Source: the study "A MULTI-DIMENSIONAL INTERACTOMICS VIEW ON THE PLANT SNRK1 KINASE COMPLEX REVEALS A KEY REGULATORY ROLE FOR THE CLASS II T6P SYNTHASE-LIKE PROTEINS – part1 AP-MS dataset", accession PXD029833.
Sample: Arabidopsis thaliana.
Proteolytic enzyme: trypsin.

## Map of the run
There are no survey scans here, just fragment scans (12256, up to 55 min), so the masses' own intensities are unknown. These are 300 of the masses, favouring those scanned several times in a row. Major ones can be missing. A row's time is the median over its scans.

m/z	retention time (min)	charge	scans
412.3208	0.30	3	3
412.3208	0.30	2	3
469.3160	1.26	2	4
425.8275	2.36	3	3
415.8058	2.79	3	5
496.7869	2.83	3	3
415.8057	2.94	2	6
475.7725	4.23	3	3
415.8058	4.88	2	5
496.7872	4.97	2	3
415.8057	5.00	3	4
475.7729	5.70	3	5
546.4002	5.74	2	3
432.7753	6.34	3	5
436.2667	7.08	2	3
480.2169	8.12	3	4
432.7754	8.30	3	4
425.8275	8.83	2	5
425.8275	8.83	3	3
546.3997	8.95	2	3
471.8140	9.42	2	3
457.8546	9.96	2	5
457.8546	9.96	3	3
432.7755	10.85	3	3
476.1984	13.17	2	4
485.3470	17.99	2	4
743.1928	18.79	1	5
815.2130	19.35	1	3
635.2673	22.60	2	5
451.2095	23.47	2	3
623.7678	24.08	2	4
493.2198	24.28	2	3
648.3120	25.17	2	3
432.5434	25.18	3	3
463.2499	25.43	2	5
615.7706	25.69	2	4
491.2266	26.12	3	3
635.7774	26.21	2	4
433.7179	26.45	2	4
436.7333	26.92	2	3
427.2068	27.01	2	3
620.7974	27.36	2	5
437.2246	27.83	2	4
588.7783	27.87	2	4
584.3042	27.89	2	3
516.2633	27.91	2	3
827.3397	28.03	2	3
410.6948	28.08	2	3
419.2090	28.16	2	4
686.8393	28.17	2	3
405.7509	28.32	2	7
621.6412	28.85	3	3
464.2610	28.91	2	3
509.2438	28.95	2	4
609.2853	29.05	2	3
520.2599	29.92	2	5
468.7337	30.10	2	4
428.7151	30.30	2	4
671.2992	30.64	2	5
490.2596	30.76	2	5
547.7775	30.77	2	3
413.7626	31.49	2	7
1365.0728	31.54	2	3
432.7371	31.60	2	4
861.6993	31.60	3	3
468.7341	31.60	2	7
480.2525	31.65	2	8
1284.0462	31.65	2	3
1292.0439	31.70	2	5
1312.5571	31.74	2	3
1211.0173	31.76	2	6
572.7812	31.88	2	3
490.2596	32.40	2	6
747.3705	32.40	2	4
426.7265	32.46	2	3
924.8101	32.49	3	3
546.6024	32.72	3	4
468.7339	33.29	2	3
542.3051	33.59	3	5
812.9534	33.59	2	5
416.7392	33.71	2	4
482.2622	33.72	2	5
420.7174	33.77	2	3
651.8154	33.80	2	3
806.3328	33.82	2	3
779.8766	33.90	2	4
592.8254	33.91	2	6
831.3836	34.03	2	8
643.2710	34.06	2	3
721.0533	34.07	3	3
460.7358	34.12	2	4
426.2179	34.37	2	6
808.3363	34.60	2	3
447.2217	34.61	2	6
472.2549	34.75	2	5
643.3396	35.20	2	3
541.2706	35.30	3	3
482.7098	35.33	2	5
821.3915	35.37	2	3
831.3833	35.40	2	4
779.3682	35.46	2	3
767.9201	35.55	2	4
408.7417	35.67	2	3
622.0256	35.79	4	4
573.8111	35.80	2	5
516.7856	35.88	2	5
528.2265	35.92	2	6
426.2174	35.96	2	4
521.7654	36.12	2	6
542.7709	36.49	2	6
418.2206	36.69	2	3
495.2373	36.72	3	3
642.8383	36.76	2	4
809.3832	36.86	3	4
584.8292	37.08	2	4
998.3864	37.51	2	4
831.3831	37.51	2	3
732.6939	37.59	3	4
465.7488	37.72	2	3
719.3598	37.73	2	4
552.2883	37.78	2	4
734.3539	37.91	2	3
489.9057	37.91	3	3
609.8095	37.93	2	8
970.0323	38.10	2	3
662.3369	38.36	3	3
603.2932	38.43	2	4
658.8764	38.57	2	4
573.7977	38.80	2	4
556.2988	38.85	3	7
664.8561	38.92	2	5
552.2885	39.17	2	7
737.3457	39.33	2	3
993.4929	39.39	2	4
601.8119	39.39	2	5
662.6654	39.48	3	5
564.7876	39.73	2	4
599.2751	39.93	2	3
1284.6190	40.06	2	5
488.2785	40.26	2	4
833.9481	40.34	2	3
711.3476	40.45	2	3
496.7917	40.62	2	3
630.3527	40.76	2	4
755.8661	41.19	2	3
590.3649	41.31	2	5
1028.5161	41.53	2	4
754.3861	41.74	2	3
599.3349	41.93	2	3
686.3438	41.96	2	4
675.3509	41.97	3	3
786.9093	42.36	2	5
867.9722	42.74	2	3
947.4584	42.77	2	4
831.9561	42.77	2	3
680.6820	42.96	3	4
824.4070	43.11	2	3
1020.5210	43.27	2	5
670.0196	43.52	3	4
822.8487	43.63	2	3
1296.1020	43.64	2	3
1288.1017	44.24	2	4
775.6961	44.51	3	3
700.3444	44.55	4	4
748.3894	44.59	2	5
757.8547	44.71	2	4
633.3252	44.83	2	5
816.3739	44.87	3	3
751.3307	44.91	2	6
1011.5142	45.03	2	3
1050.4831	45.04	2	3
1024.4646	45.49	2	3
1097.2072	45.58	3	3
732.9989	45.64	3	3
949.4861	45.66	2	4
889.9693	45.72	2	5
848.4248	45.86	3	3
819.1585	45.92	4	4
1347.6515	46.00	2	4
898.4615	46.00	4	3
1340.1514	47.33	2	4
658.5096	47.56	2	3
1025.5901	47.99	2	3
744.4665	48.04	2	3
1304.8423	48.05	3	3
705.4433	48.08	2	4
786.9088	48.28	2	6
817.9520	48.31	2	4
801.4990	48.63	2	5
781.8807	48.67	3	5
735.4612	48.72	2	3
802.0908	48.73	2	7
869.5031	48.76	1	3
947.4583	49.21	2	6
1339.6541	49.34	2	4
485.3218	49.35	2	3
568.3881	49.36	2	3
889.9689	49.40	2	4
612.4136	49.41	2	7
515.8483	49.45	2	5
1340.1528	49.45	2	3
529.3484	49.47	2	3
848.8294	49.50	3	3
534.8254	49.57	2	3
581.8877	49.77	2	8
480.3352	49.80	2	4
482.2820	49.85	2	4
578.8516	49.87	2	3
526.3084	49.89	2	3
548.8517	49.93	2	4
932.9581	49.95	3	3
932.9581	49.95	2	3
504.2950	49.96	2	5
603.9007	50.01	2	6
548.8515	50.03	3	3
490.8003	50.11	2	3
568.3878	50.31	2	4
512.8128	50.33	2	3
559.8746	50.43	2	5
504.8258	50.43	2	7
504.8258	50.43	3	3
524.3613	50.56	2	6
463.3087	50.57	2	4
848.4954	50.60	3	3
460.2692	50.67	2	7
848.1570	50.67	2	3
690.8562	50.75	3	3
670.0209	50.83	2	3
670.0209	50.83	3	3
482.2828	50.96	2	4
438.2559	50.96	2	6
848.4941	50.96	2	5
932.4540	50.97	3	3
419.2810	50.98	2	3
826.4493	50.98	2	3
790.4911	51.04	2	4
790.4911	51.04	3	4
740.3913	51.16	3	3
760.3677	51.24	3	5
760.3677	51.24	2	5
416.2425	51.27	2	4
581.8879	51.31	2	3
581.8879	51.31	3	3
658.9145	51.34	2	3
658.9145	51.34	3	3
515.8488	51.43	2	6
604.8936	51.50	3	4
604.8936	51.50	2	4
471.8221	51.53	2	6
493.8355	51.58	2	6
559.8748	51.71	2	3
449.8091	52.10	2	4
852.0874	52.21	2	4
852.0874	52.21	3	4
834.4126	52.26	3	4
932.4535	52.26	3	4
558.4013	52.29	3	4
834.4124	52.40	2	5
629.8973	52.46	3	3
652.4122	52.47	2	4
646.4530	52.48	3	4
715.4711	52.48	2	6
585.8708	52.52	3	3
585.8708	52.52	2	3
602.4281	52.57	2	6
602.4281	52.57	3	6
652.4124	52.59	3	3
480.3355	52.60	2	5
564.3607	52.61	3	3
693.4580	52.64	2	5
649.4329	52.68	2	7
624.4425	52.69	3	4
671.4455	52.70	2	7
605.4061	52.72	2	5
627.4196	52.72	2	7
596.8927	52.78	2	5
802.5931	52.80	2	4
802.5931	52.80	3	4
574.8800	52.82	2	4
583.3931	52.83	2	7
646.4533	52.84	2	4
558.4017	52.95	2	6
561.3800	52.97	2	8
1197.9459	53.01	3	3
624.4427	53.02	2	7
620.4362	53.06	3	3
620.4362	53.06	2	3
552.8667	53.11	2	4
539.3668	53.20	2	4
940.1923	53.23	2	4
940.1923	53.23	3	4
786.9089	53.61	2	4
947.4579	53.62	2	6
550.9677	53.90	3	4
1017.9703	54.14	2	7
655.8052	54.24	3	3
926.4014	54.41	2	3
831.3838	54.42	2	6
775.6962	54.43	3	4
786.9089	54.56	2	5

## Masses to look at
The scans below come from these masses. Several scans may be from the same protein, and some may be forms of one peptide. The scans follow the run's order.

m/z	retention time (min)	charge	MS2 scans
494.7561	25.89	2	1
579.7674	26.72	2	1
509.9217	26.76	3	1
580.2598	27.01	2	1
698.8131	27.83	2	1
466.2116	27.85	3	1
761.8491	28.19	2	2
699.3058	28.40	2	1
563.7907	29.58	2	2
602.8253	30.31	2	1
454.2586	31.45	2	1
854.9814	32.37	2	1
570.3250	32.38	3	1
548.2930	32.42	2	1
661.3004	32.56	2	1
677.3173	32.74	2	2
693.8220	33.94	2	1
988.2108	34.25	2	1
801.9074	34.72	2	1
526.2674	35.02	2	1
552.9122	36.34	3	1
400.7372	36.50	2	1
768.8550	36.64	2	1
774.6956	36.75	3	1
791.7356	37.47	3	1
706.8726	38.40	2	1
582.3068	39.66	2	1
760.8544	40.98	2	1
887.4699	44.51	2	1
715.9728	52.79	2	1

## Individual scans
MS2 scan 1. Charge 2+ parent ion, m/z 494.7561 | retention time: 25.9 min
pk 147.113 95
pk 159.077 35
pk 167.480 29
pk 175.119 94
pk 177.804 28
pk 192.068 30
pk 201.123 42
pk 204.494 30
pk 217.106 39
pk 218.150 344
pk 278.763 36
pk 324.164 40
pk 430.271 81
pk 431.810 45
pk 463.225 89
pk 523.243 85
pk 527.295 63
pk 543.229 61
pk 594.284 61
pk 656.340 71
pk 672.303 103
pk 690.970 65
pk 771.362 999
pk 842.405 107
Fragment assignments:
147.113 → y1+ +K
218.150 → y2+ +A
527.295 → b4+
656.340 → b5+ +E
771.362 → b6+ +D
842.405 → b7+ +A
201.123 → y2-NH3+
Hits:
#1 RLQEEDAK (prob. 95%)

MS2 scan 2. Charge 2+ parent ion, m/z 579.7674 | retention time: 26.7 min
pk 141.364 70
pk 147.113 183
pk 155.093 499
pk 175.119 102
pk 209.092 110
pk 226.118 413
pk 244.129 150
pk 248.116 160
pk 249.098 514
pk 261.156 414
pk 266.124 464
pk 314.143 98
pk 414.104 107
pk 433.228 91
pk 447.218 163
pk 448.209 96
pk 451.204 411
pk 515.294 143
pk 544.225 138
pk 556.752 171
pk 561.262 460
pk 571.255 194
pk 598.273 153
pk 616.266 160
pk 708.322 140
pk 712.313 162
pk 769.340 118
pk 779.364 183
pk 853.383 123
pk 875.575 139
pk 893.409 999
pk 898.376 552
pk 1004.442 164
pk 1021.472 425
Fragment assignments:
147.113 → y1+ +K
261.156 → y2+ +N
447.218 → y4+ +GE
561.262 → y5+ +N
708.322 → y6+ +F
779.364 → y7+ +A
893.409 → y8+ +N
1021.472 → y9+ +Q
266.124 → b2+ +HQ
451.204 → b4+ +NA
598.273 → b5+ +F
712.313 → b6+ +N
769.340 → b7+ +G
898.376 → b8+ +E
244.129 → y2-NH3+
1004.442 → y9-NH3+
248.116 → b2-H2O+
249.098 → b2-NH3+
571.255 → precursor-NH3++
314.143 → QNA internal
Hits:
#1 HQNAFNGENK (prob. 99%)

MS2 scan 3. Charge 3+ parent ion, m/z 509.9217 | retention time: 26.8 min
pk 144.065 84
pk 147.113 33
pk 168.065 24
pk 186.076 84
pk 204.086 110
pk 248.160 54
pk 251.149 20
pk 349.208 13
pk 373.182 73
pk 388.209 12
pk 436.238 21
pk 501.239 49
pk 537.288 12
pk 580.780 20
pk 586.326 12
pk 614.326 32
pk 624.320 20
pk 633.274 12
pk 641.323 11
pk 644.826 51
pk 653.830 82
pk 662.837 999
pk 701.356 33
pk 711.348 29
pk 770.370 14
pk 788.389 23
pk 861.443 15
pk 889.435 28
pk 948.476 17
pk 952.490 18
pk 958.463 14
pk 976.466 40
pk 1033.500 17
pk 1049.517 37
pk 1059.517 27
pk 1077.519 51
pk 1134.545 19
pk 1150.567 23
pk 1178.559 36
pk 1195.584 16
Fragment assignments:
147.113 → y1+ +K
614.326 → b6+
701.356 → b7+ +S
586.326 → a6+
Hits:
#1 RIGTEGSREHEEK (prob. 60%)
#2 STEAEKKESTSTTK via the M+1 peak (prob. 10%)

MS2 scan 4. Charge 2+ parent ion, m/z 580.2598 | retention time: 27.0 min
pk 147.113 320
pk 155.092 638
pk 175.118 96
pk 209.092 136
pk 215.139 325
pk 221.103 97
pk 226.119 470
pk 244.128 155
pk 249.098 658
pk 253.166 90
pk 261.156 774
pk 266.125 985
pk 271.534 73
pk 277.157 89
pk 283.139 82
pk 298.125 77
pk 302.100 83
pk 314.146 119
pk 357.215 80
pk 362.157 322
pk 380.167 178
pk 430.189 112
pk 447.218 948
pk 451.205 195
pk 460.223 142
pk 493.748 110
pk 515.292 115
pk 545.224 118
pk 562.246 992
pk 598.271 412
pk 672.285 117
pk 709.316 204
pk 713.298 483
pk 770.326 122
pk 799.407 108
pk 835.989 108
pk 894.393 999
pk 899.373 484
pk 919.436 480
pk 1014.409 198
Relative to scan 2, this peptide measures about 0.98 Da heavier. Shared peaks include scan 2's b2+, b4+, b5+, y1+, y2+ and y4+. Shifted by that mass: that scan's b6+ to 713.298, b7+ to 770.326, y5+ to 562.246, y6+ to 709.316, y8+ to 894.393.
Fragment assignments:
147.113 → y1+ +K
261.156 → y2+ +N
447.218 → y4+ +GE
562.246 → y5+ +N(deam)
709.316 → y6+ +F
894.393 → y8+ +NA
266.125 → b2+ +HQ
380.167 → b3+ +N
451.205 → b4+ +A
598.271 → b5+ +F
713.298 → b6+ +N(deam)
770.326 → b7+ +G
244.128 → y2-NH3+
430.189 → y4-NH3+
545.224 → y5-NH3+
249.098 → b2-NH3+
362.157 → b3-H2O+
302.100 → N(deam)GE internal
314.146 → QNA internal
Hits:
#1 HQNAFN(deam)GENK (prob. 99%)

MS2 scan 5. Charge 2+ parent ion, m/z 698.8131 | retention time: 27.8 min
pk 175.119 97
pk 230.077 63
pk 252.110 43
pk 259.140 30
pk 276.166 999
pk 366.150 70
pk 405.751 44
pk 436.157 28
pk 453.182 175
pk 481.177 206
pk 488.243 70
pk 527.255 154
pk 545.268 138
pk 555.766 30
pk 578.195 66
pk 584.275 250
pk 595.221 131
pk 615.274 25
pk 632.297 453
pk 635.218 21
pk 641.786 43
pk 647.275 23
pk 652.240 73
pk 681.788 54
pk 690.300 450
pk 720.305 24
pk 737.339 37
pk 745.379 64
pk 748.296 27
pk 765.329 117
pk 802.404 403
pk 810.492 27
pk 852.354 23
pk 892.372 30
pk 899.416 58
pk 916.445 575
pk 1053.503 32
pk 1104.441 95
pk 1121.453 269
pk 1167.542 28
Fragment assignments:
175.119 → y1+ +R
276.166 → y2+ +T
488.243 → y4+ +PD
545.268 → y5+ +G
632.297 → y6+ +S
745.379 → y7+ +I
802.404 → y8+ +G
916.445 → y9+ +N
1053.503 → y10+ +H
527.255 → y10++
555.766 → y11++ +G
1167.542 → y12+ +G
584.275 → y12++
641.786 → y13++ +D
230.077 → b2+ +ND
481.177 → b5+ +GGH
595.221 → b6+ +N
652.240 → b7+ +G
765.329 → b8+ +I
852.354 → b9+ +S
1121.453 → b12+ +GPD
259.140 → y2-NH3+
615.274 → y6-NH3+
899.416 → y9-NH3+
578.195 → b6-NH3+
635.218 → b7-NH3+
748.296 → b8-NH3+
1104.441 → b12-NH3+
453.182 → a5+
690.300 → precursor-NH3++
252.110 → HN internal
366.150 → GGHN internal
Hits:
#1 NDGGHNGISGPDTR (prob. 99%)

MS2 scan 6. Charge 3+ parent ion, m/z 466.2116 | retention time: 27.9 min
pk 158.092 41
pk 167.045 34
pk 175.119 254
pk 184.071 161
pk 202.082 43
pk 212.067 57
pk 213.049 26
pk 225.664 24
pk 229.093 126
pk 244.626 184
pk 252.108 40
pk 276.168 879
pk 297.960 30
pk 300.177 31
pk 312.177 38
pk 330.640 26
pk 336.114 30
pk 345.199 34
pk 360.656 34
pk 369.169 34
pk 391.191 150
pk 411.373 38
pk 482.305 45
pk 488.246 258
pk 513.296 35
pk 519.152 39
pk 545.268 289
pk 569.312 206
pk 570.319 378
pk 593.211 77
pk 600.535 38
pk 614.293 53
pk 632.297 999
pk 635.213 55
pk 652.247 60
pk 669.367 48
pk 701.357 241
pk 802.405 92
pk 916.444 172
Same neutral mass as scan 5, at another charge and at about the same time. The peaks in common include that scan's b7+, y1+, y2+, y4+, y5+, y6+, y8+ and y9+.
Fragment assignments:
175.119 → y1+ +R
276.168 → y2+ +T
391.191 → y3+ +D
488.246 → y4+ +P
244.626 → y4++
545.268 → y5+ +G
632.297 → y6+ +S
802.405 → y8+ +GI
916.444 → y9+ +N
652.247 → b7+
158.092 → y1-NH3+
614.293 → y6-H2O+
212.067 → b2-H2O+
213.049 → b2-NH3+
635.213 → b7-NH3+
202.082 → a2+
252.108 → HN internal
Hits:
#1 NDGGHNGISGPDTR (prob. 99%)

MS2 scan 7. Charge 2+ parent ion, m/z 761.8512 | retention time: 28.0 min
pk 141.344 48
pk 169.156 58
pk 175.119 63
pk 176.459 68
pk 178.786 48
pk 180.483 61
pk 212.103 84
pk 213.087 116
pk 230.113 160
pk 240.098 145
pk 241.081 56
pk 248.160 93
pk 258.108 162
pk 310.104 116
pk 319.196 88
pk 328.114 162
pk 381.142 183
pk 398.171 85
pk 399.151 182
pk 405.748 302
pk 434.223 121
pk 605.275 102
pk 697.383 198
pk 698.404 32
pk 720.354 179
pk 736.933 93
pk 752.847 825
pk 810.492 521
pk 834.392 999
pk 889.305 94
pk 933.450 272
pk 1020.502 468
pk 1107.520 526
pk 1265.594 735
Fragment assignments:
248.160 → y2+ +TK
319.196 → y3+ +A
434.223 → y4+ +D
720.354 → y7+ +ANT
834.392 → y8+ +N
933.450 → y9+ +V
1020.502 → y10+ +S
1107.520 → y11+ +S
1265.594 → y13+ +SA
258.108 → b2+ +QE
240.098 → b2-H2O+
241.081 → b2-NH3+
328.114 → b3-NH3+
398.171 → b4-H2O+
399.151 → b4-NH3+
230.113 → a2+
752.847 → precursor-H2O++
Hits:
#1 QESASSVNANTDATK (prob. 99%)

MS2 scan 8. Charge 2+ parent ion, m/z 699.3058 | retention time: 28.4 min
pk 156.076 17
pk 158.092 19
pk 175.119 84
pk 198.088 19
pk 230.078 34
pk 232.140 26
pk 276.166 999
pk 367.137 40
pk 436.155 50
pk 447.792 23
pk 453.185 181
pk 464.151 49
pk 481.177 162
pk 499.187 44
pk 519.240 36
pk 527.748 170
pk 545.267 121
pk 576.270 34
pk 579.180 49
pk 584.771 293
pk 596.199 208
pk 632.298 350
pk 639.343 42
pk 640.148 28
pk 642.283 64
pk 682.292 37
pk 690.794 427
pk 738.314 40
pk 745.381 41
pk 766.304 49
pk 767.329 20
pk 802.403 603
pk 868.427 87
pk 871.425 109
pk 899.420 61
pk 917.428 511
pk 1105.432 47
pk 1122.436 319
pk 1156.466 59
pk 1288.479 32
Against scan 6, the neutral mass is about 0.98 Da heavier. Shared peaks include scan 6's y1+, y2+, y5+, y6+ and y8+. Shifted by that mass: that scan's y9+ to 917.428.
Fragment assignments:
175.119 → y1+ +R
276.166 → y2+ +T
545.267 → y5+ +GPD
632.298 → y6+ +S
745.381 → y7+ +I
802.403 → y8+ +G
917.428 → y9+ +N(deam)
527.748 → y10++ +H
584.771 → y12++ +GG
642.283 → y13++ +D
230.078 → b2+ +ND
481.177 → b5+ +GGH
596.199 → b6+ +N(deam)
766.304 → b8+ +GI
1122.436 → b12+
158.092 → y1-NH3+
899.420 → y9-H2O+
519.240 → y10-NH3++
464.151 → b5-NH3+
579.180 → b6-NH3+
453.185 → a5+
738.314 → a8+
690.794 → precursor-NH3++
367.137 → DGGH internal
Hits:
#1 NDGGHN(deam)GISGPDTR (prob. 99%)

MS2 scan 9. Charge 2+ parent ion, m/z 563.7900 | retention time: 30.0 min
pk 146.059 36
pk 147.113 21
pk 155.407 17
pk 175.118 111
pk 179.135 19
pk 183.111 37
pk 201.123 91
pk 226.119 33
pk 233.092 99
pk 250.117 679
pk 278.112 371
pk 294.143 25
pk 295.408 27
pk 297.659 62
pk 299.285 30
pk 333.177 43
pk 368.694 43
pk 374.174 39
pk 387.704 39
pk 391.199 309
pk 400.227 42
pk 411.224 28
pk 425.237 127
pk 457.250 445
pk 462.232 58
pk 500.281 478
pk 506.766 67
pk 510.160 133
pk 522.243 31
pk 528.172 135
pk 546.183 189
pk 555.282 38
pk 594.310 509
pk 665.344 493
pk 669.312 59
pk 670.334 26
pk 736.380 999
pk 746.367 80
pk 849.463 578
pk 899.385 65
Fragment assignments:
175.118 → y1+ +R
400.227 → y4+ +GPA
457.250 → y5+ +G
594.310 → y6+ +H
297.659 → y6++
665.344 → y7+ +A
333.177 → y7++
736.380 → y8+ +A
368.694 → y8++
849.463 → y9+ +L
425.237 → y9++
506.766 → y10++ +Y
278.112 → b2+ +NY
391.199 → b3+ +L
462.232 → b4+ +A
670.334 → b6+ +AH
374.174 → b3-NH3+
250.117 → a2+
555.282 → precursor-NH3++
226.119 → GPA internal
Hits:
#1 NYLAAHGGPAR (prob. 99%)

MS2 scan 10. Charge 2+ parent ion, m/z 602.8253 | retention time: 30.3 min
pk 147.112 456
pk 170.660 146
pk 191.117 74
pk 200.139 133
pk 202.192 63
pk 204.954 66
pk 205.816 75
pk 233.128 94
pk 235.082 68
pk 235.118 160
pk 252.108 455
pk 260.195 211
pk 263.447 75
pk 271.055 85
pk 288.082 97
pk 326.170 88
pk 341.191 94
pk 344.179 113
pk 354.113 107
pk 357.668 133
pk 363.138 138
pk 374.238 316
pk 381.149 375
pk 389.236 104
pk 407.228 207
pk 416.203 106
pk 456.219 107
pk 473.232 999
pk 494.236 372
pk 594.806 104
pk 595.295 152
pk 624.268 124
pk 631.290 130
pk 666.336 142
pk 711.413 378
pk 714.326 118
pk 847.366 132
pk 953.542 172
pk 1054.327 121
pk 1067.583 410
Fragment assignments:
147.112 → y1+ +K
260.195 → y2+ +I
374.238 → y3+ +N
711.413 → y6+ +HTV
953.542 → y8+ +EI
1067.583 → y9+ +N
252.108 → b2+ +HN
381.149 → b3+ +E
494.236 → b4+ +I
631.290 → b5+ +H
416.203 → b7++ +TV
473.232 → b8++ +N
235.082 → b2-NH3+
363.138 → b3-H2O+
714.326 → b6-H2O+
357.668 → b6-H2O++
Hits:
#1 HNEIHTVNIK (prob. 99%)

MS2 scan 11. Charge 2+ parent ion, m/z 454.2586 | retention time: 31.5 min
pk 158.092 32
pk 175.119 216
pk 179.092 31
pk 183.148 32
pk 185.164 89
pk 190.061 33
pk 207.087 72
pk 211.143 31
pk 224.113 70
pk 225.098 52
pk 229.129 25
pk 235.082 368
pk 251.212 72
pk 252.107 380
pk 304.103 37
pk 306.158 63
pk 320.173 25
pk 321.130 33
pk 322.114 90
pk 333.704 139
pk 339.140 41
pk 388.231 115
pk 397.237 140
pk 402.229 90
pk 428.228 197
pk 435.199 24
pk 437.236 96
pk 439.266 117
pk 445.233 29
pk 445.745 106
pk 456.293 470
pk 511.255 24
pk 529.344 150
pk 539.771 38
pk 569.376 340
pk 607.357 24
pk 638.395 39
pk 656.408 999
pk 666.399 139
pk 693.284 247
Fragment assignments:
175.119 → y1+ +R
456.293 → y4+ +PLA
569.376 → y5+ +L
656.408 → y6+ +S
397.237 → y7++ +H
252.107 → b2+ +NH
339.140 → b3+ +S
158.092 → y1-NH3+
229.129 → y2-NH3+
439.266 → y4-NH3+
638.395 → y6-H2O+
388.231 → y7-H2O++
235.082 → b2-NH3+
321.130 → b3-H2O+
322.114 → b3-NH3+
435.199 → b4-NH3+
224.113 → a2+
445.745 → precursor-NH3++
183.148 → LP-CO internal
207.087 → HS-H2O internal
211.143 → LP internal
225.098 → HS internal
Hits:
#1 NHSLPLAR (prob. 99%)

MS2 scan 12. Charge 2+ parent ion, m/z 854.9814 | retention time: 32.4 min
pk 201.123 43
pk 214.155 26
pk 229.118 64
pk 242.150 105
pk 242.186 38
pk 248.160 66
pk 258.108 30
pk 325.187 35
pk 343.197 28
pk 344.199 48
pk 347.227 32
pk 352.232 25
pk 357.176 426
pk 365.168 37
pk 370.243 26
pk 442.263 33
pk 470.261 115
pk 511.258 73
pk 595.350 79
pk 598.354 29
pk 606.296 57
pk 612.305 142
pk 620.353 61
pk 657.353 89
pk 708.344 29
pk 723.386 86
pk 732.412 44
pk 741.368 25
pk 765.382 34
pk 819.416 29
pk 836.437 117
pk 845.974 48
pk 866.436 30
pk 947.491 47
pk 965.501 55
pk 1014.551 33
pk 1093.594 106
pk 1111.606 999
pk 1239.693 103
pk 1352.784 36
Fragment assignments:
347.227 → y3+ +TVK
1014.551 → y10+
1111.606 → y11+ +P
1239.693 → y12+ +K
620.353 → y12++
1352.784 → y13+ +L
229.118 → b2+ +VE
357.176 → b3+ +Q
470.261 → b4+ +L
598.354 → b5+ +K
1093.594 → y11-H2O+
732.412 → y14-NH3++
723.386 → b14-H2O++
201.123 → a2+
442.263 → a4+
845.974 → precursor-H2O++
214.155 → QL-CO internal
242.150 → QL internal
242.186 → LK internal
258.108 → EQ internal
370.243 → QLK internal
Hits:
#1 VEQLKPGTTGHTLTVK (prob. 90%)

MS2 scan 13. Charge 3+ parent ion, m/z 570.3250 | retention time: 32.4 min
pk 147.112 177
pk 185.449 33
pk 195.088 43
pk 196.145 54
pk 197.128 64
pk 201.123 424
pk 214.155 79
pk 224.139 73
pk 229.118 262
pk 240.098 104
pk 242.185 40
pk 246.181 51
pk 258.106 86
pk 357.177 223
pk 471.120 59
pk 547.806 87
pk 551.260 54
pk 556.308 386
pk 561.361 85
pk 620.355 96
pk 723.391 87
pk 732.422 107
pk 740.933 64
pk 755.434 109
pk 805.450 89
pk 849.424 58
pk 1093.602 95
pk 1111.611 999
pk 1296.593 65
The same neutral mass as scan 12, at another charge and at about the same time. The peaks in common include scan 12's b2+, b3+, y11+ and y12++.
Fragment assignments:
147.112 → y1+ +K
246.181 → y2+ +V
561.361 → y5+ +TLT
755.434 → y7+ +GH
1111.611 → y11+
556.308 → y11++
620.355 → y12++ +K
740.933 → y14++ +QL
805.450 → y15++ +E
229.118 → b2+ +VE
357.177 → b3+ +Q
1093.602 → y11-H2O+
723.391 → b14-H2O++
201.123 → a2+
195.088 → GH internal
240.098 → EQ-H2O internal
242.185 → LK internal
258.106 → EQ internal
551.260 → PGTTGH internal
Hits:
#1 VEQLKPGTTGHTLTVK (prob. 99%)

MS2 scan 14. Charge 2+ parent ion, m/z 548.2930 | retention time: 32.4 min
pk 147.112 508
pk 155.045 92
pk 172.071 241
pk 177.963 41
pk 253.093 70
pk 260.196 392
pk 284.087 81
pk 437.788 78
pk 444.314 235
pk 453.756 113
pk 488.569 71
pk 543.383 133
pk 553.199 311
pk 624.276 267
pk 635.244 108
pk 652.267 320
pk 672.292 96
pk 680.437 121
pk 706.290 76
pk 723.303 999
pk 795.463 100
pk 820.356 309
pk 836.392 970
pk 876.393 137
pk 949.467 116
Fragment assignments:
147.112 → y1+ +K
260.196 → y2+ +I
444.314 → y4+ +AI
543.383 → y5+ +V
680.437 → y6+ +H
795.463 → y7+ +D
172.071 → b2+ +GN
553.199 → b5+ +EDH
652.267 → b6+ +V
723.303 → b7+ +A
836.392 → b8+ +I
949.467 → b9+ +I
453.756 → y8-H2O++
155.045 → b2-NH3+
284.087 → b3-NH3+
635.244 → b6-NH3+
624.276 → a6+
253.093 → DH internal
Hits:
#1 GNEDHVAIIK (prob. 99%)

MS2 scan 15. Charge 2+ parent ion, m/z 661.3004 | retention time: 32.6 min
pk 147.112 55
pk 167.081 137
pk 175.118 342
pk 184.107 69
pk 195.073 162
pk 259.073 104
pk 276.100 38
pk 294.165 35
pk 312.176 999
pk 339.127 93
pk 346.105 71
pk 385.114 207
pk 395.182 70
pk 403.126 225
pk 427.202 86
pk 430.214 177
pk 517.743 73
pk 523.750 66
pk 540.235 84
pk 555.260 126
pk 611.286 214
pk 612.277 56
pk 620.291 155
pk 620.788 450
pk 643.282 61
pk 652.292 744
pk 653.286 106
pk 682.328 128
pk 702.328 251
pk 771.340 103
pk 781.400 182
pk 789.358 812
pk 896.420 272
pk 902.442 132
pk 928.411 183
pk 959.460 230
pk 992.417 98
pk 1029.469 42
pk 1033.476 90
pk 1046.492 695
Fragment assignments:
175.118 → y1+ +R
312.176 → y2+ +H
427.202 → y3+ +D
555.260 → y4+ +Q
702.328 → y5+ +F
789.358 → y6+ +S
395.182 → y6++
902.442 → y7+ +L
959.460 → y8+ +G
1046.492 → y9+ +S
523.750 → y9++
276.100 → b2+ +QM(ox)
294.165 → y2-H2O+
1029.469 → y9-NH3+
259.073 → b2-NH3+
346.105 → b3-NH3+
403.126 → b4-NH3+
992.417 → b9-H2O+
652.292 → precursor-H2O++
Hits:
#1 QM(ox)SGLSFQDHR (prob. 99%)

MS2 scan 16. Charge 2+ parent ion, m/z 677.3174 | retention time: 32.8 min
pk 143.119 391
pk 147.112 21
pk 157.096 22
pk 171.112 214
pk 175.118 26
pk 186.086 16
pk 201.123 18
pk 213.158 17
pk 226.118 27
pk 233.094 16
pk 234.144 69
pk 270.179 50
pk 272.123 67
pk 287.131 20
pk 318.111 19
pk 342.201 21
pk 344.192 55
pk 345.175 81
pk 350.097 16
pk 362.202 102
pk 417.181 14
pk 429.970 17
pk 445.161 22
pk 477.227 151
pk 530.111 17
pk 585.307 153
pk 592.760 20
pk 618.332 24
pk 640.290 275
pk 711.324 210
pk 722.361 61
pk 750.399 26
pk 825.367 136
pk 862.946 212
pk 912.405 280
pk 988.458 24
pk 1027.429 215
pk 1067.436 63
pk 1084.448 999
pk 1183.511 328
Fragment assignments:
147.112 → y1+ +K
234.144 → y2+ +S
362.202 → y3+ +Q
477.227 → y4+ +D
640.290 → y5+ +Y
711.324 → y6+ +A
825.367 → y7+ +N
912.405 → y8+ +S
1027.429 → y9+ +D
1084.448 → y10+ +G
1183.511 → y11+ +V
171.112 → b2+ +GI
270.179 → b3+ +V
344.192 → y3-H2O+
345.175 → y3-NH3+
1067.436 → y10-NH3+
143.119 → a2+
157.096 → VG internal
186.086 → NA internal
213.158 → IV internal
272.123 → VGD internal
Hits:
#1 GIVGDSNAYDQSK (prob. 99%)

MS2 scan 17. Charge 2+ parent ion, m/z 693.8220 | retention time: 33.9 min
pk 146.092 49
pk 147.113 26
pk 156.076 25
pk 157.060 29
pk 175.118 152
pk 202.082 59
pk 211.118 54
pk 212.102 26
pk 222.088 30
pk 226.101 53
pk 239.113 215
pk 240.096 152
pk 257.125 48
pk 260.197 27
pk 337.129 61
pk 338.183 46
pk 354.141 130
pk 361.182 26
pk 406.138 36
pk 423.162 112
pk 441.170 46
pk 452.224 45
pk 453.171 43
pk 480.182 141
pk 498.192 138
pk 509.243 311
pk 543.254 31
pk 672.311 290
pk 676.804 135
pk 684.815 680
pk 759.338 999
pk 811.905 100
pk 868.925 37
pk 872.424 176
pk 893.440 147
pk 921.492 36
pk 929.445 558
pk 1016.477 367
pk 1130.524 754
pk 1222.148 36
Fragment assignments:
175.118 → y1+ +R
338.183 → y2+ +Y
452.224 → y3+ +N
509.243 → y4+ +G
672.311 → y5+ +Y
759.338 → y6+ +S
872.424 → y7+ +L
929.445 → y8+ +G
1016.477 → y9+ +S
1130.524 → y10+ +N
257.125 → b2+ +QQ
239.113 → b2-H2O+
240.096 → b2-NH3+
354.141 → b3-NH3+
441.170 → b4-NH3+
498.192 → b5-NH3+
684.815 → precursor-H2O++
202.082 → NS internal
Hits:
#1 QQNSGLSYGNYR (prob. 99%)

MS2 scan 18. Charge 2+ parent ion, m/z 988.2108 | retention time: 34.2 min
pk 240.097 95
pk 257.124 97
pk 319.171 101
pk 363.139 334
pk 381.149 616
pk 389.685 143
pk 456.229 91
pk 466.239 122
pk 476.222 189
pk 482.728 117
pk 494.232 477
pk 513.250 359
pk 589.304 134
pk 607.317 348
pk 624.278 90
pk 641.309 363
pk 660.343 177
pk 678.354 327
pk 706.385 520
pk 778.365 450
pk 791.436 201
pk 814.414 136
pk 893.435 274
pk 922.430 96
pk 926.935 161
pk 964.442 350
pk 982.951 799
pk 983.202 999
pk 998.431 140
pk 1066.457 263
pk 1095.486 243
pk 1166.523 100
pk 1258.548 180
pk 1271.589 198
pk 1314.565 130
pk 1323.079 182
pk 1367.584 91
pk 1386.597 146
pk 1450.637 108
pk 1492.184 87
Fragment assignments: nothing assigned
Hits: no reliable match

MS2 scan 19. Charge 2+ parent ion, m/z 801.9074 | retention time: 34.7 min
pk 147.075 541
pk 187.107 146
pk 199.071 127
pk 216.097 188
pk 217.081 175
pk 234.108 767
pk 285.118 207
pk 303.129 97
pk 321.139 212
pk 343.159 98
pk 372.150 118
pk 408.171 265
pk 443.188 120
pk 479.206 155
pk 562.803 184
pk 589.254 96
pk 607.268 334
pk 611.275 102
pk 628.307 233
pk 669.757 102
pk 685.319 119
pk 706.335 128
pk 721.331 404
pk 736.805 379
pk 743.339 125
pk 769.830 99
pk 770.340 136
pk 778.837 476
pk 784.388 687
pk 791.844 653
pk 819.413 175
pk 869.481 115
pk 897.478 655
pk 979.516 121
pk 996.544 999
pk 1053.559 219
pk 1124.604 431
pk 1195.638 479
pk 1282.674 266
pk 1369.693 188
Fragment assignments:
147.075 → y1+ +Q
234.108 → y2+ +S
321.139 → y3+ +S
408.171 → y4+ +S
479.206 → y5+ +A
607.268 → y7+ +GA
706.335 → y8+ +V
819.413 → y9+ +L
628.307 → b6+
685.319 → b7+ +G
784.388 → b8+ +V
897.478 → b9+ +L
996.544 → b10+ +V
1053.559 → b11+ +G
1124.604 → b12+ +A
562.803 → b12++
1195.638 → b13+ +A
1282.674 → b14+ +S
1369.693 → b15+ +S
216.097 → y2-H2O+
217.081 → y2-NH3+
303.129 → y3-H2O+
589.254 → y7-H2O+
611.275 → b6-NH3+
979.516 → b10-NH3+
869.481 → a9+
372.150 → EGNA internal
Hits:
#1 KEGNAQGVLVGAASSSQ (prob. 99%)

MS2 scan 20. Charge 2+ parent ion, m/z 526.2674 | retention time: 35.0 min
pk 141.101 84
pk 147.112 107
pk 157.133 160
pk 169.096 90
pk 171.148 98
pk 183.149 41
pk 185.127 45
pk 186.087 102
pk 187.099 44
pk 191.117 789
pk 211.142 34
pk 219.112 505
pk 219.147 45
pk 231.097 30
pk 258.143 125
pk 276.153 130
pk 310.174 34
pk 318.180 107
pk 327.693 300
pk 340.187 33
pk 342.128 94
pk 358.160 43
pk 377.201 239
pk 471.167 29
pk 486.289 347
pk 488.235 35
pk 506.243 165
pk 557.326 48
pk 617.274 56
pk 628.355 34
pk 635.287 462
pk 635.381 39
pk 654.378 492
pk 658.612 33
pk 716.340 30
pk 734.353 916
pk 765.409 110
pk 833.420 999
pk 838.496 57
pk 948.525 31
Fragment assignments:
147.112 → y1+ +K
276.153 → y2+ +E
377.201 → y3+ +T
506.243 → y4+ +E
635.287 → y5+ +E
734.353 → y6+ +V
833.420 → y7+ +V
219.112 → b2+ +AF
318.180 → b3+ +V
258.143 → y2-H2O+
488.235 → y4-H2O+
617.274 → y5-H2O+
716.340 → y6-H2O+
191.117 → a2+
231.097 → ET internal
358.160 → VEE internal
Hits:
#1 AFVVEETEK (prob. 99%)

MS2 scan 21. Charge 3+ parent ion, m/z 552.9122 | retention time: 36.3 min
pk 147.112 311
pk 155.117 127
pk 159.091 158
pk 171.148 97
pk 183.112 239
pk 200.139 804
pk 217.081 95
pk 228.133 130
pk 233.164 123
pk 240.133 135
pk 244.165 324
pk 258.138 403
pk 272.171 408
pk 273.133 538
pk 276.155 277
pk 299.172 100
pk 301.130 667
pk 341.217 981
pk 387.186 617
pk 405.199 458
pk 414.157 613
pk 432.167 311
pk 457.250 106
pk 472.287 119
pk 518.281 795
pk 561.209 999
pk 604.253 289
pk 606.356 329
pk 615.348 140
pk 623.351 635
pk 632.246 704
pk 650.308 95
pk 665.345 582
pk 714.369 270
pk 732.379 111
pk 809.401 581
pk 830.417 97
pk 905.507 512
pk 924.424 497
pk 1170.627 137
Fragment assignments: nothing assigned
Hits: unidentified

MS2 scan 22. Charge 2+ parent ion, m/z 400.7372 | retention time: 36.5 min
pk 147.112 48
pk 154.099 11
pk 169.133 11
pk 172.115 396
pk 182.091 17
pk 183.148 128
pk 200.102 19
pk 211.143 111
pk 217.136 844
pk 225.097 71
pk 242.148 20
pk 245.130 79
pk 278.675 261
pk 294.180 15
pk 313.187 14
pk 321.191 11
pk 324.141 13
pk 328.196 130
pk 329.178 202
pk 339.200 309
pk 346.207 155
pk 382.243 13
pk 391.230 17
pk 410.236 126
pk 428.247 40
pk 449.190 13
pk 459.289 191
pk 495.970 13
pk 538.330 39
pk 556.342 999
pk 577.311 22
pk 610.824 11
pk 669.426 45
Fragment assignments:
147.112 → y1+ +K
346.207 → y3+ +QA
459.289 → y4+ +I
556.342 → y5+ +P
278.675 → y5++
245.130 → b2+ +FP
328.196 → y3-H2O+
329.178 → y3-NH3+
183.148 → PI-CO internal
200.102 → QA internal
211.143 → PI internal
242.148 → IQ internal
313.187 → IQA internal
339.200 → PIQ internal
410.236 → PIQA internal
Hits:
#1 FPPIQAK (prob. 65%)

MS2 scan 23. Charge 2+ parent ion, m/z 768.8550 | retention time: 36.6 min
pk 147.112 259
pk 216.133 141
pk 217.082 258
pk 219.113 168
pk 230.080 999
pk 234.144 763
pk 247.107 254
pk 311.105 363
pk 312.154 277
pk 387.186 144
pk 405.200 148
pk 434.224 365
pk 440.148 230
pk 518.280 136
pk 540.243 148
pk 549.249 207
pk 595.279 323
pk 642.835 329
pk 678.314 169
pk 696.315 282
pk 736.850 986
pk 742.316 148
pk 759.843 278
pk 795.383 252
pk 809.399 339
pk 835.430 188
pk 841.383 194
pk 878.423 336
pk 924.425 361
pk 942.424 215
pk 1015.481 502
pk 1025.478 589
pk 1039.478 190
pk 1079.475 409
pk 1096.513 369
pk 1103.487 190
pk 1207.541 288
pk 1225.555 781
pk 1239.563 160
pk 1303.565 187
Fragment assignments:
147.112 → y1+ +K
234.144 → y2+ +S
434.224 → y4+ +AE
549.249 → y5+ +D
696.315 → y6+ +F
795.383 → y7+ +V
942.424 → y8+ +M(ox)
1079.475 → y9+ +H
540.243 → y9++
1207.541 → y10+ +Q
217.082 → b2+ +DT
595.279 → b5+ +LQH
742.316 → b6+ +M(ox)
841.383 → b7+ +V
1103.487 → b9+ +FD
1303.565 → b11+ +AE
216.133 → y2-H2O+
678.314 → y6-H2O+
878.423 → y8-CH4SO+
924.425 → y8-H2O+
1015.481 → y9-CH4SO+
312.154 → b3-H2O+
1039.478 → b9-CH4SO+
1239.563 → b11-CH4SO+
736.850 → precursor-CH4SO++
759.843 → precursor-H2O++
Hits:
#1 DTLQHM(ox)VFDAESK (prob. 99%)

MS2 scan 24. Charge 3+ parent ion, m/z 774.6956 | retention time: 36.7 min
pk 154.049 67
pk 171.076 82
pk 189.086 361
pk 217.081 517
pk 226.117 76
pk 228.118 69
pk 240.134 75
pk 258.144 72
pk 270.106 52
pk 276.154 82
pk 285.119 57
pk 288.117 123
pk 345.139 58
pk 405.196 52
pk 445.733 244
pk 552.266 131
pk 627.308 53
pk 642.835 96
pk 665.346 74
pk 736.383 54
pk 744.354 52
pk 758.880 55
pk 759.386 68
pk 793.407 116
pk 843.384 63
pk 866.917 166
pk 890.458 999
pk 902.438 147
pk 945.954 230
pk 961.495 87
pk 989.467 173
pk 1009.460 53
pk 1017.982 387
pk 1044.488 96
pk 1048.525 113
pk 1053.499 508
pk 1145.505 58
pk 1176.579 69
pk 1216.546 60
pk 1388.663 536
Fragment assignments:
276.154 → y2+ +EK
405.196 → y3+ +E
552.266 → y4+ +F
665.346 → y5+ +L
736.383 → y6+ +A
793.407 → y7+ +G
890.458 → y8+ +P
445.733 → y8++
961.495 → y9+ +A
1048.525 → y10+ +S
1176.579 → y11+ +Q
1388.663 → y13+ +PD
758.880 → y14++ +K
866.917 → y16++ +SE
902.438 → y17++ +A
945.954 → y18++ +S
989.467 → y19++ +S
1017.982 → y20++ +G
1053.499 → y21++ +A
217.081 → b2+ +SE
288.117 → b3+ +A
345.139 → b4+ +G
258.144 → y2-H2O+
1009.460 → y20-NH3++
1044.488 → y21-H2O++
270.106 → b3-H2O+
189.086 → a2+
226.117 → APG internal
759.386 → y14++ iso1
Hits:
#1 SEAGSSASEKPDQSAPGALFEEK (prob. 99%)

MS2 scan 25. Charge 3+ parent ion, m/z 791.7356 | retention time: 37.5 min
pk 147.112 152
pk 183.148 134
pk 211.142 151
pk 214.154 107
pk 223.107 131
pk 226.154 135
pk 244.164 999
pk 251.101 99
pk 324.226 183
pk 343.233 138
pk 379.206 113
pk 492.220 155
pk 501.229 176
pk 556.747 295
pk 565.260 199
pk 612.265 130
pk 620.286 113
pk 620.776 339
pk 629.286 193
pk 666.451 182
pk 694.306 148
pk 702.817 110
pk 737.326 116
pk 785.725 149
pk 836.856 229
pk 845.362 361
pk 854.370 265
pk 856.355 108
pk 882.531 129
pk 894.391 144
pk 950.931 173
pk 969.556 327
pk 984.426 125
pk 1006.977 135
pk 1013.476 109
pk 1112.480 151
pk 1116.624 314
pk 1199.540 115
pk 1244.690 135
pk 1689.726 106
Fragment assignments:
147.112 → y1+ +K
244.164 → y2+ +P
343.233 → y3+ +V
666.451 → y6+ +PIL
882.531 → y8+ +SE
969.556 → y9+ +S
1116.624 → y10+ +F
1244.690 → y11+ +Q
379.206 → b3+ +QLH
501.229 → b8++
565.260 → b9++ +Q
629.286 → b10++ +Q
702.817 → b11++ +F
854.370 → b14++ +SSE
226.154 → y2-H2O+
984.426 → b8-NH3+
492.220 → b8-H2O++
1112.480 → b9-NH3+
556.747 → b9-NH3++
620.286 → b10-H2O++
620.776 → b10-NH3++
694.306 → b11-NH3++
737.326 → b12-H2O++
1689.726 → b14-H2O+
845.362 → b14-H2O++
894.391 → b15-NH3++
950.931 → b16-NH3++
1006.977 → b17-H2O++
214.154 → a2+
785.725 → precursor-H2O+++
183.148 → PI-CO internal
211.142 → PI internal
324.226 → PIL internal
Hits:
#1 QLHQDHNQQQFSSEPILVPK (prob. 99%)

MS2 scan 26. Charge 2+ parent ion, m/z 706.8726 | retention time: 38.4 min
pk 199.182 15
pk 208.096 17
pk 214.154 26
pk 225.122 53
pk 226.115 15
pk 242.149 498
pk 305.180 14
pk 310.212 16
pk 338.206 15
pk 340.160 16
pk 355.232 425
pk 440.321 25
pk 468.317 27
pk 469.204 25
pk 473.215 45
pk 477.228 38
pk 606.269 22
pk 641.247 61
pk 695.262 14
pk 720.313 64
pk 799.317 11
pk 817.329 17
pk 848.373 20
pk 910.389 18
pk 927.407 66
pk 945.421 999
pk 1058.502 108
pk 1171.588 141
Fragment assignments:
305.180 → y3+ +ASK
477.228 → y5+ +GD
606.269 → y6+ +E
720.313 → y7+ +N
848.373 → y8+ +Q
945.421 → y9+ +P
473.215 → y9++
1058.502 → y10+ +I
1171.588 → y11+ +L
242.149 → b2+ +IQ
355.232 → b3+ +L
468.317 → b4+ +I
927.407 → y9-H2O+
225.122 → b2-NH3+
338.206 → b3-NH3+
214.154 → a2+
440.321 → a4+
226.115 → PQ internal
340.160 → PQN internal
469.204 → PQNE internal
641.247 → PQNEGD internal
Hits:
#1 IQLIPQNEGDASK (prob. 99%)

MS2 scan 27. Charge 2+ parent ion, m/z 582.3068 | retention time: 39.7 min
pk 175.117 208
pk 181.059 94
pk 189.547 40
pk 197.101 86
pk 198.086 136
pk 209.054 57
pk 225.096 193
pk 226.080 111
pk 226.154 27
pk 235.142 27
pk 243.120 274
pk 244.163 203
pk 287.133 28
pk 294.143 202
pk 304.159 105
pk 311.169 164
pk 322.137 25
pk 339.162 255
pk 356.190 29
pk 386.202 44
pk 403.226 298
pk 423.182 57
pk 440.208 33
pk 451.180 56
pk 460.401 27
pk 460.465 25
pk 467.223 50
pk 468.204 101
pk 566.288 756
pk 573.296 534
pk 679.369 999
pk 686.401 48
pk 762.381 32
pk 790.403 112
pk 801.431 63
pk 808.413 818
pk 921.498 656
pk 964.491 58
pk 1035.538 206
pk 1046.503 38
Fragment assignments:
175.117 → y1+ +R
304.159 → y2+ +E
403.226 → y3+ +V
566.288 → y4+ +Y
679.369 → y5+ +L
808.413 → y6+ +E
921.498 → y7+ +L
1035.538 → y8+ +N
356.190 → b3+ +QNL
287.133 → y2-NH3+
386.202 → y3-NH3+
790.403 → y6-H2O+
225.096 → b2-H2O+
226.080 → b2-NH3+
339.162 → b3-NH3+
467.223 → b4-H2O+
468.204 → b4-NH3+
573.296 → precursor-H2O++
Hits:
#1 QNLELYVER (prob. 99%)

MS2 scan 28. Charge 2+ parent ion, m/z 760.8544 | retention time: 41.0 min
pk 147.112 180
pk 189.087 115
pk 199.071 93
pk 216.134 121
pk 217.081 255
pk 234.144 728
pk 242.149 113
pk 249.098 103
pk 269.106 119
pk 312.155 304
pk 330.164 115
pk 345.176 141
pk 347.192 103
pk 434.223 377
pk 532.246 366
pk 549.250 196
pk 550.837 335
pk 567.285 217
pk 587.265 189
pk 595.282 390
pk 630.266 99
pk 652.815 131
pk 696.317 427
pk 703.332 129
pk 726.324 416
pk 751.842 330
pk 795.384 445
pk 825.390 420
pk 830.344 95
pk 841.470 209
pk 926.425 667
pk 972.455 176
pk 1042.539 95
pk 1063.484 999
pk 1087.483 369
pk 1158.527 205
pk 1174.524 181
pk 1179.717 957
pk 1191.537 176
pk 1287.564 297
Compared with scan 23, the neutral mass is about 16.00 Da lighter. Shared peaks include that scan's b2+, b5+, y1+, y2+, y4+, y5+, y6+ and y7+. Moved by the same mass: scan 23's b6+ to 726.324, b7+ to 825.390, b9+ to 1087.483, b11+ to 1287.564, y8+ to 926.425.
Fragment assignments:
147.112 → y1+ +K
234.144 → y2+ +S
434.223 → y4+ +AE
549.250 → y5+ +D
696.317 → y6+ +F
795.384 → y7+ +V
926.425 → y8+ +M
1063.484 → y9+ +H
532.246 → y9++
1191.537 → y10+ +Q
652.815 → y11++ +L
217.081 → b2+ +DT
330.164 → b3+ +L
595.282 → b5+ +QH
726.324 → b6+ +M
825.390 → b7+ +V
972.455 → b8+ +F
1087.483 → b9+ +D
1158.527 → b10+ +A
1287.564 → b11+ +E
216.134 → y2-H2O+
345.176 → y3-H2O+
1174.524 → y10-NH3+
587.265 → y10-H2O++
199.071 → b2-H2O+
312.155 → b3-H2O+
189.087 → a2+
567.285 → a5+
751.842 → precursor-H2O++
242.149 → LQ internal
269.106 → HM internal
Hits:
#1 DTLQHMVFDAESK (prob. 99%)

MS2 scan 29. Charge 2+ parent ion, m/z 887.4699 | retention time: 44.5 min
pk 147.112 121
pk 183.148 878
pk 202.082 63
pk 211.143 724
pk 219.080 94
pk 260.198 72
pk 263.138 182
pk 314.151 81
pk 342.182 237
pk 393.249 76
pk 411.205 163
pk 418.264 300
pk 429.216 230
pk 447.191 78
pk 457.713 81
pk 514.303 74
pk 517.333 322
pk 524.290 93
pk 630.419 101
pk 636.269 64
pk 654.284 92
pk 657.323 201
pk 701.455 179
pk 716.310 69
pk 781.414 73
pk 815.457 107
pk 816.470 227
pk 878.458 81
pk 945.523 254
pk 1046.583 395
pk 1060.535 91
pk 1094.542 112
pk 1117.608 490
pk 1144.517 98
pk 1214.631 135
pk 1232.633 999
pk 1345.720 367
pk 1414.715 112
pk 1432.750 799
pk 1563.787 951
Fragment assignments:
147.112 → y1+ +K
260.198 → y2+ +L
418.264 → y4+ +GT
517.333 → y5+ +V
630.419 → y6+ +I
701.455 → y7+ +A
816.470 → y8+ +D
945.523 → y9+ +E
1046.583 → y10+ +T
1117.608 → y11+ +A
1232.633 → y12+ +D
1345.720 → y13+ +L
1432.750 → y14+ +S
1563.787 → y15+ +M
211.143 → b2+ +PI
342.182 → b3+ +M
429.216 → b4+ +S
657.323 → b6+ +LD
1144.517 → b11+
1214.631 → y12-H2O+
411.205 → b4-H2O+
524.290 → b5-H2O+
183.148 → a2+
878.458 → precursor-H2O++
219.080 → MS internal
447.191 → MSLD internal
Hits:
#1 PIMSLDATEDAIVGTLK (prob. 99%)

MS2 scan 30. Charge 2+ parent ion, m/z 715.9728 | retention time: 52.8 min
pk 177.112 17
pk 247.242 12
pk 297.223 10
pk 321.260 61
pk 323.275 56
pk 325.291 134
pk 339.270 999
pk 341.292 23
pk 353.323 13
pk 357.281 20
Fragment assignments: nothing assigned
Hits: not identified

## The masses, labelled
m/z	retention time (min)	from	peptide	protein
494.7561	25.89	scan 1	RLQEEDAK	UNE6
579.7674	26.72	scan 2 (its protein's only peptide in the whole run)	HQNAFNGENK	RBP47C' (or a close relative) (rests on one peptide)
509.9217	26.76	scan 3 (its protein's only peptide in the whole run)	RIGTEGSREHEEK (uncertain)	Uncharacterized protein (A0A5S9YIG8), if the peptide is right (rests on one peptide)
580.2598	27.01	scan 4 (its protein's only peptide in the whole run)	HQNAFN(deam)GENK	RBP47C' (or a close relative) (rests on one peptide)
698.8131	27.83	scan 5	NDGGHNGISGPDTR	RRM domain-containing protein (A0A654EBF5)
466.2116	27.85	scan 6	NDGGHNGISGPDTR	RRM domain-containing protein (A0A654EBF5)
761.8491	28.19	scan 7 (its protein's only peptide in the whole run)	QESASSVNANTDATK	SS2 (rests on one peptide)
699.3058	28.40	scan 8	NDGGHN(deam)GISGPDTR	RRM domain-containing protein (A0A654EBF5)
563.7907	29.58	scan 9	NYLAAHGGPAR	Uncharacterized protein (A0A178VWY9)
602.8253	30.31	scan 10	HNEIHTVNIK	At1g79990
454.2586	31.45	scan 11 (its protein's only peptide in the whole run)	NHSLPLAR	NFYC9 (or a close relative) (rests on one peptide)
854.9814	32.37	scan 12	VEQLKPGTTGHTLTVK	At4g28440
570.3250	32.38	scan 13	VEQLKPGTTGHTLTVK	At4g28440
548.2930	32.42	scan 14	GNEDHVAIIK	GRF3
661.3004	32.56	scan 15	QM(ox)SGLSFQDHR	BRO1
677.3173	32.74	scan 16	GIVGDSNAYDQSK	AT3G21215 protein (Q9ASW4)
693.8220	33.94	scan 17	QQNSGLSYGNYR	hypothetical protein (A0A7G2EW36)
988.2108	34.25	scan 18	not assigned	-
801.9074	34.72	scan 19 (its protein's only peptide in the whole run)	KEGNAQGVLVGAASSSQ	PFD2 (rests on one peptide)
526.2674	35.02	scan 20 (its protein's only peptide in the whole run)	AFVVEETEK	PDIL5-1 (rests on one peptide)
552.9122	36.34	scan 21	not assigned	-
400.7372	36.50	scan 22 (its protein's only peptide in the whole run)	FPPIQAK (uncertain)	At2g38710, if the peptide is right (rests on one peptide)
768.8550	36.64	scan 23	DTLQHM(ox)VFDAESK	AT3G21215 protein (Q9ASW4)
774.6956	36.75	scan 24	SEAGSSASEKPDQSAPGALFEEK	CBF1-interacting co-repressor CIR N-terminal domain-containing protein (A0A654F1U4)
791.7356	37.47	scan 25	QLHQDHNQQQFSSEPILVPK	PAT1
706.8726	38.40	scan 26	IQLIPQNEGDASK	K Homology domain-containing protein (A0A654EQR5)
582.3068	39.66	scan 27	QNLELYVER	RPN1A (or a close relative)
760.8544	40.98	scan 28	DTLQHMVFDAESK	AT3G21215 protein (Q9ASW4)
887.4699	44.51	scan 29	PIMSLDATEDAIVGTLK	BRO1
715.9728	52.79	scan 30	not assigned	-

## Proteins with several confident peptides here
- Scans 15 and 29: 2 peptides of Vacuolar-sorting protein BRO1 (BRO1, F4HXZ1). These scans cover residues 550-566 and 721-731 of its 846 residues.
- Scans 16, 23 and 28: 2 peptides of AT3G21215 protein (At3g21215, Q9ASW4). These scans cover residues 114-126 and 143-155 of its 339 residues.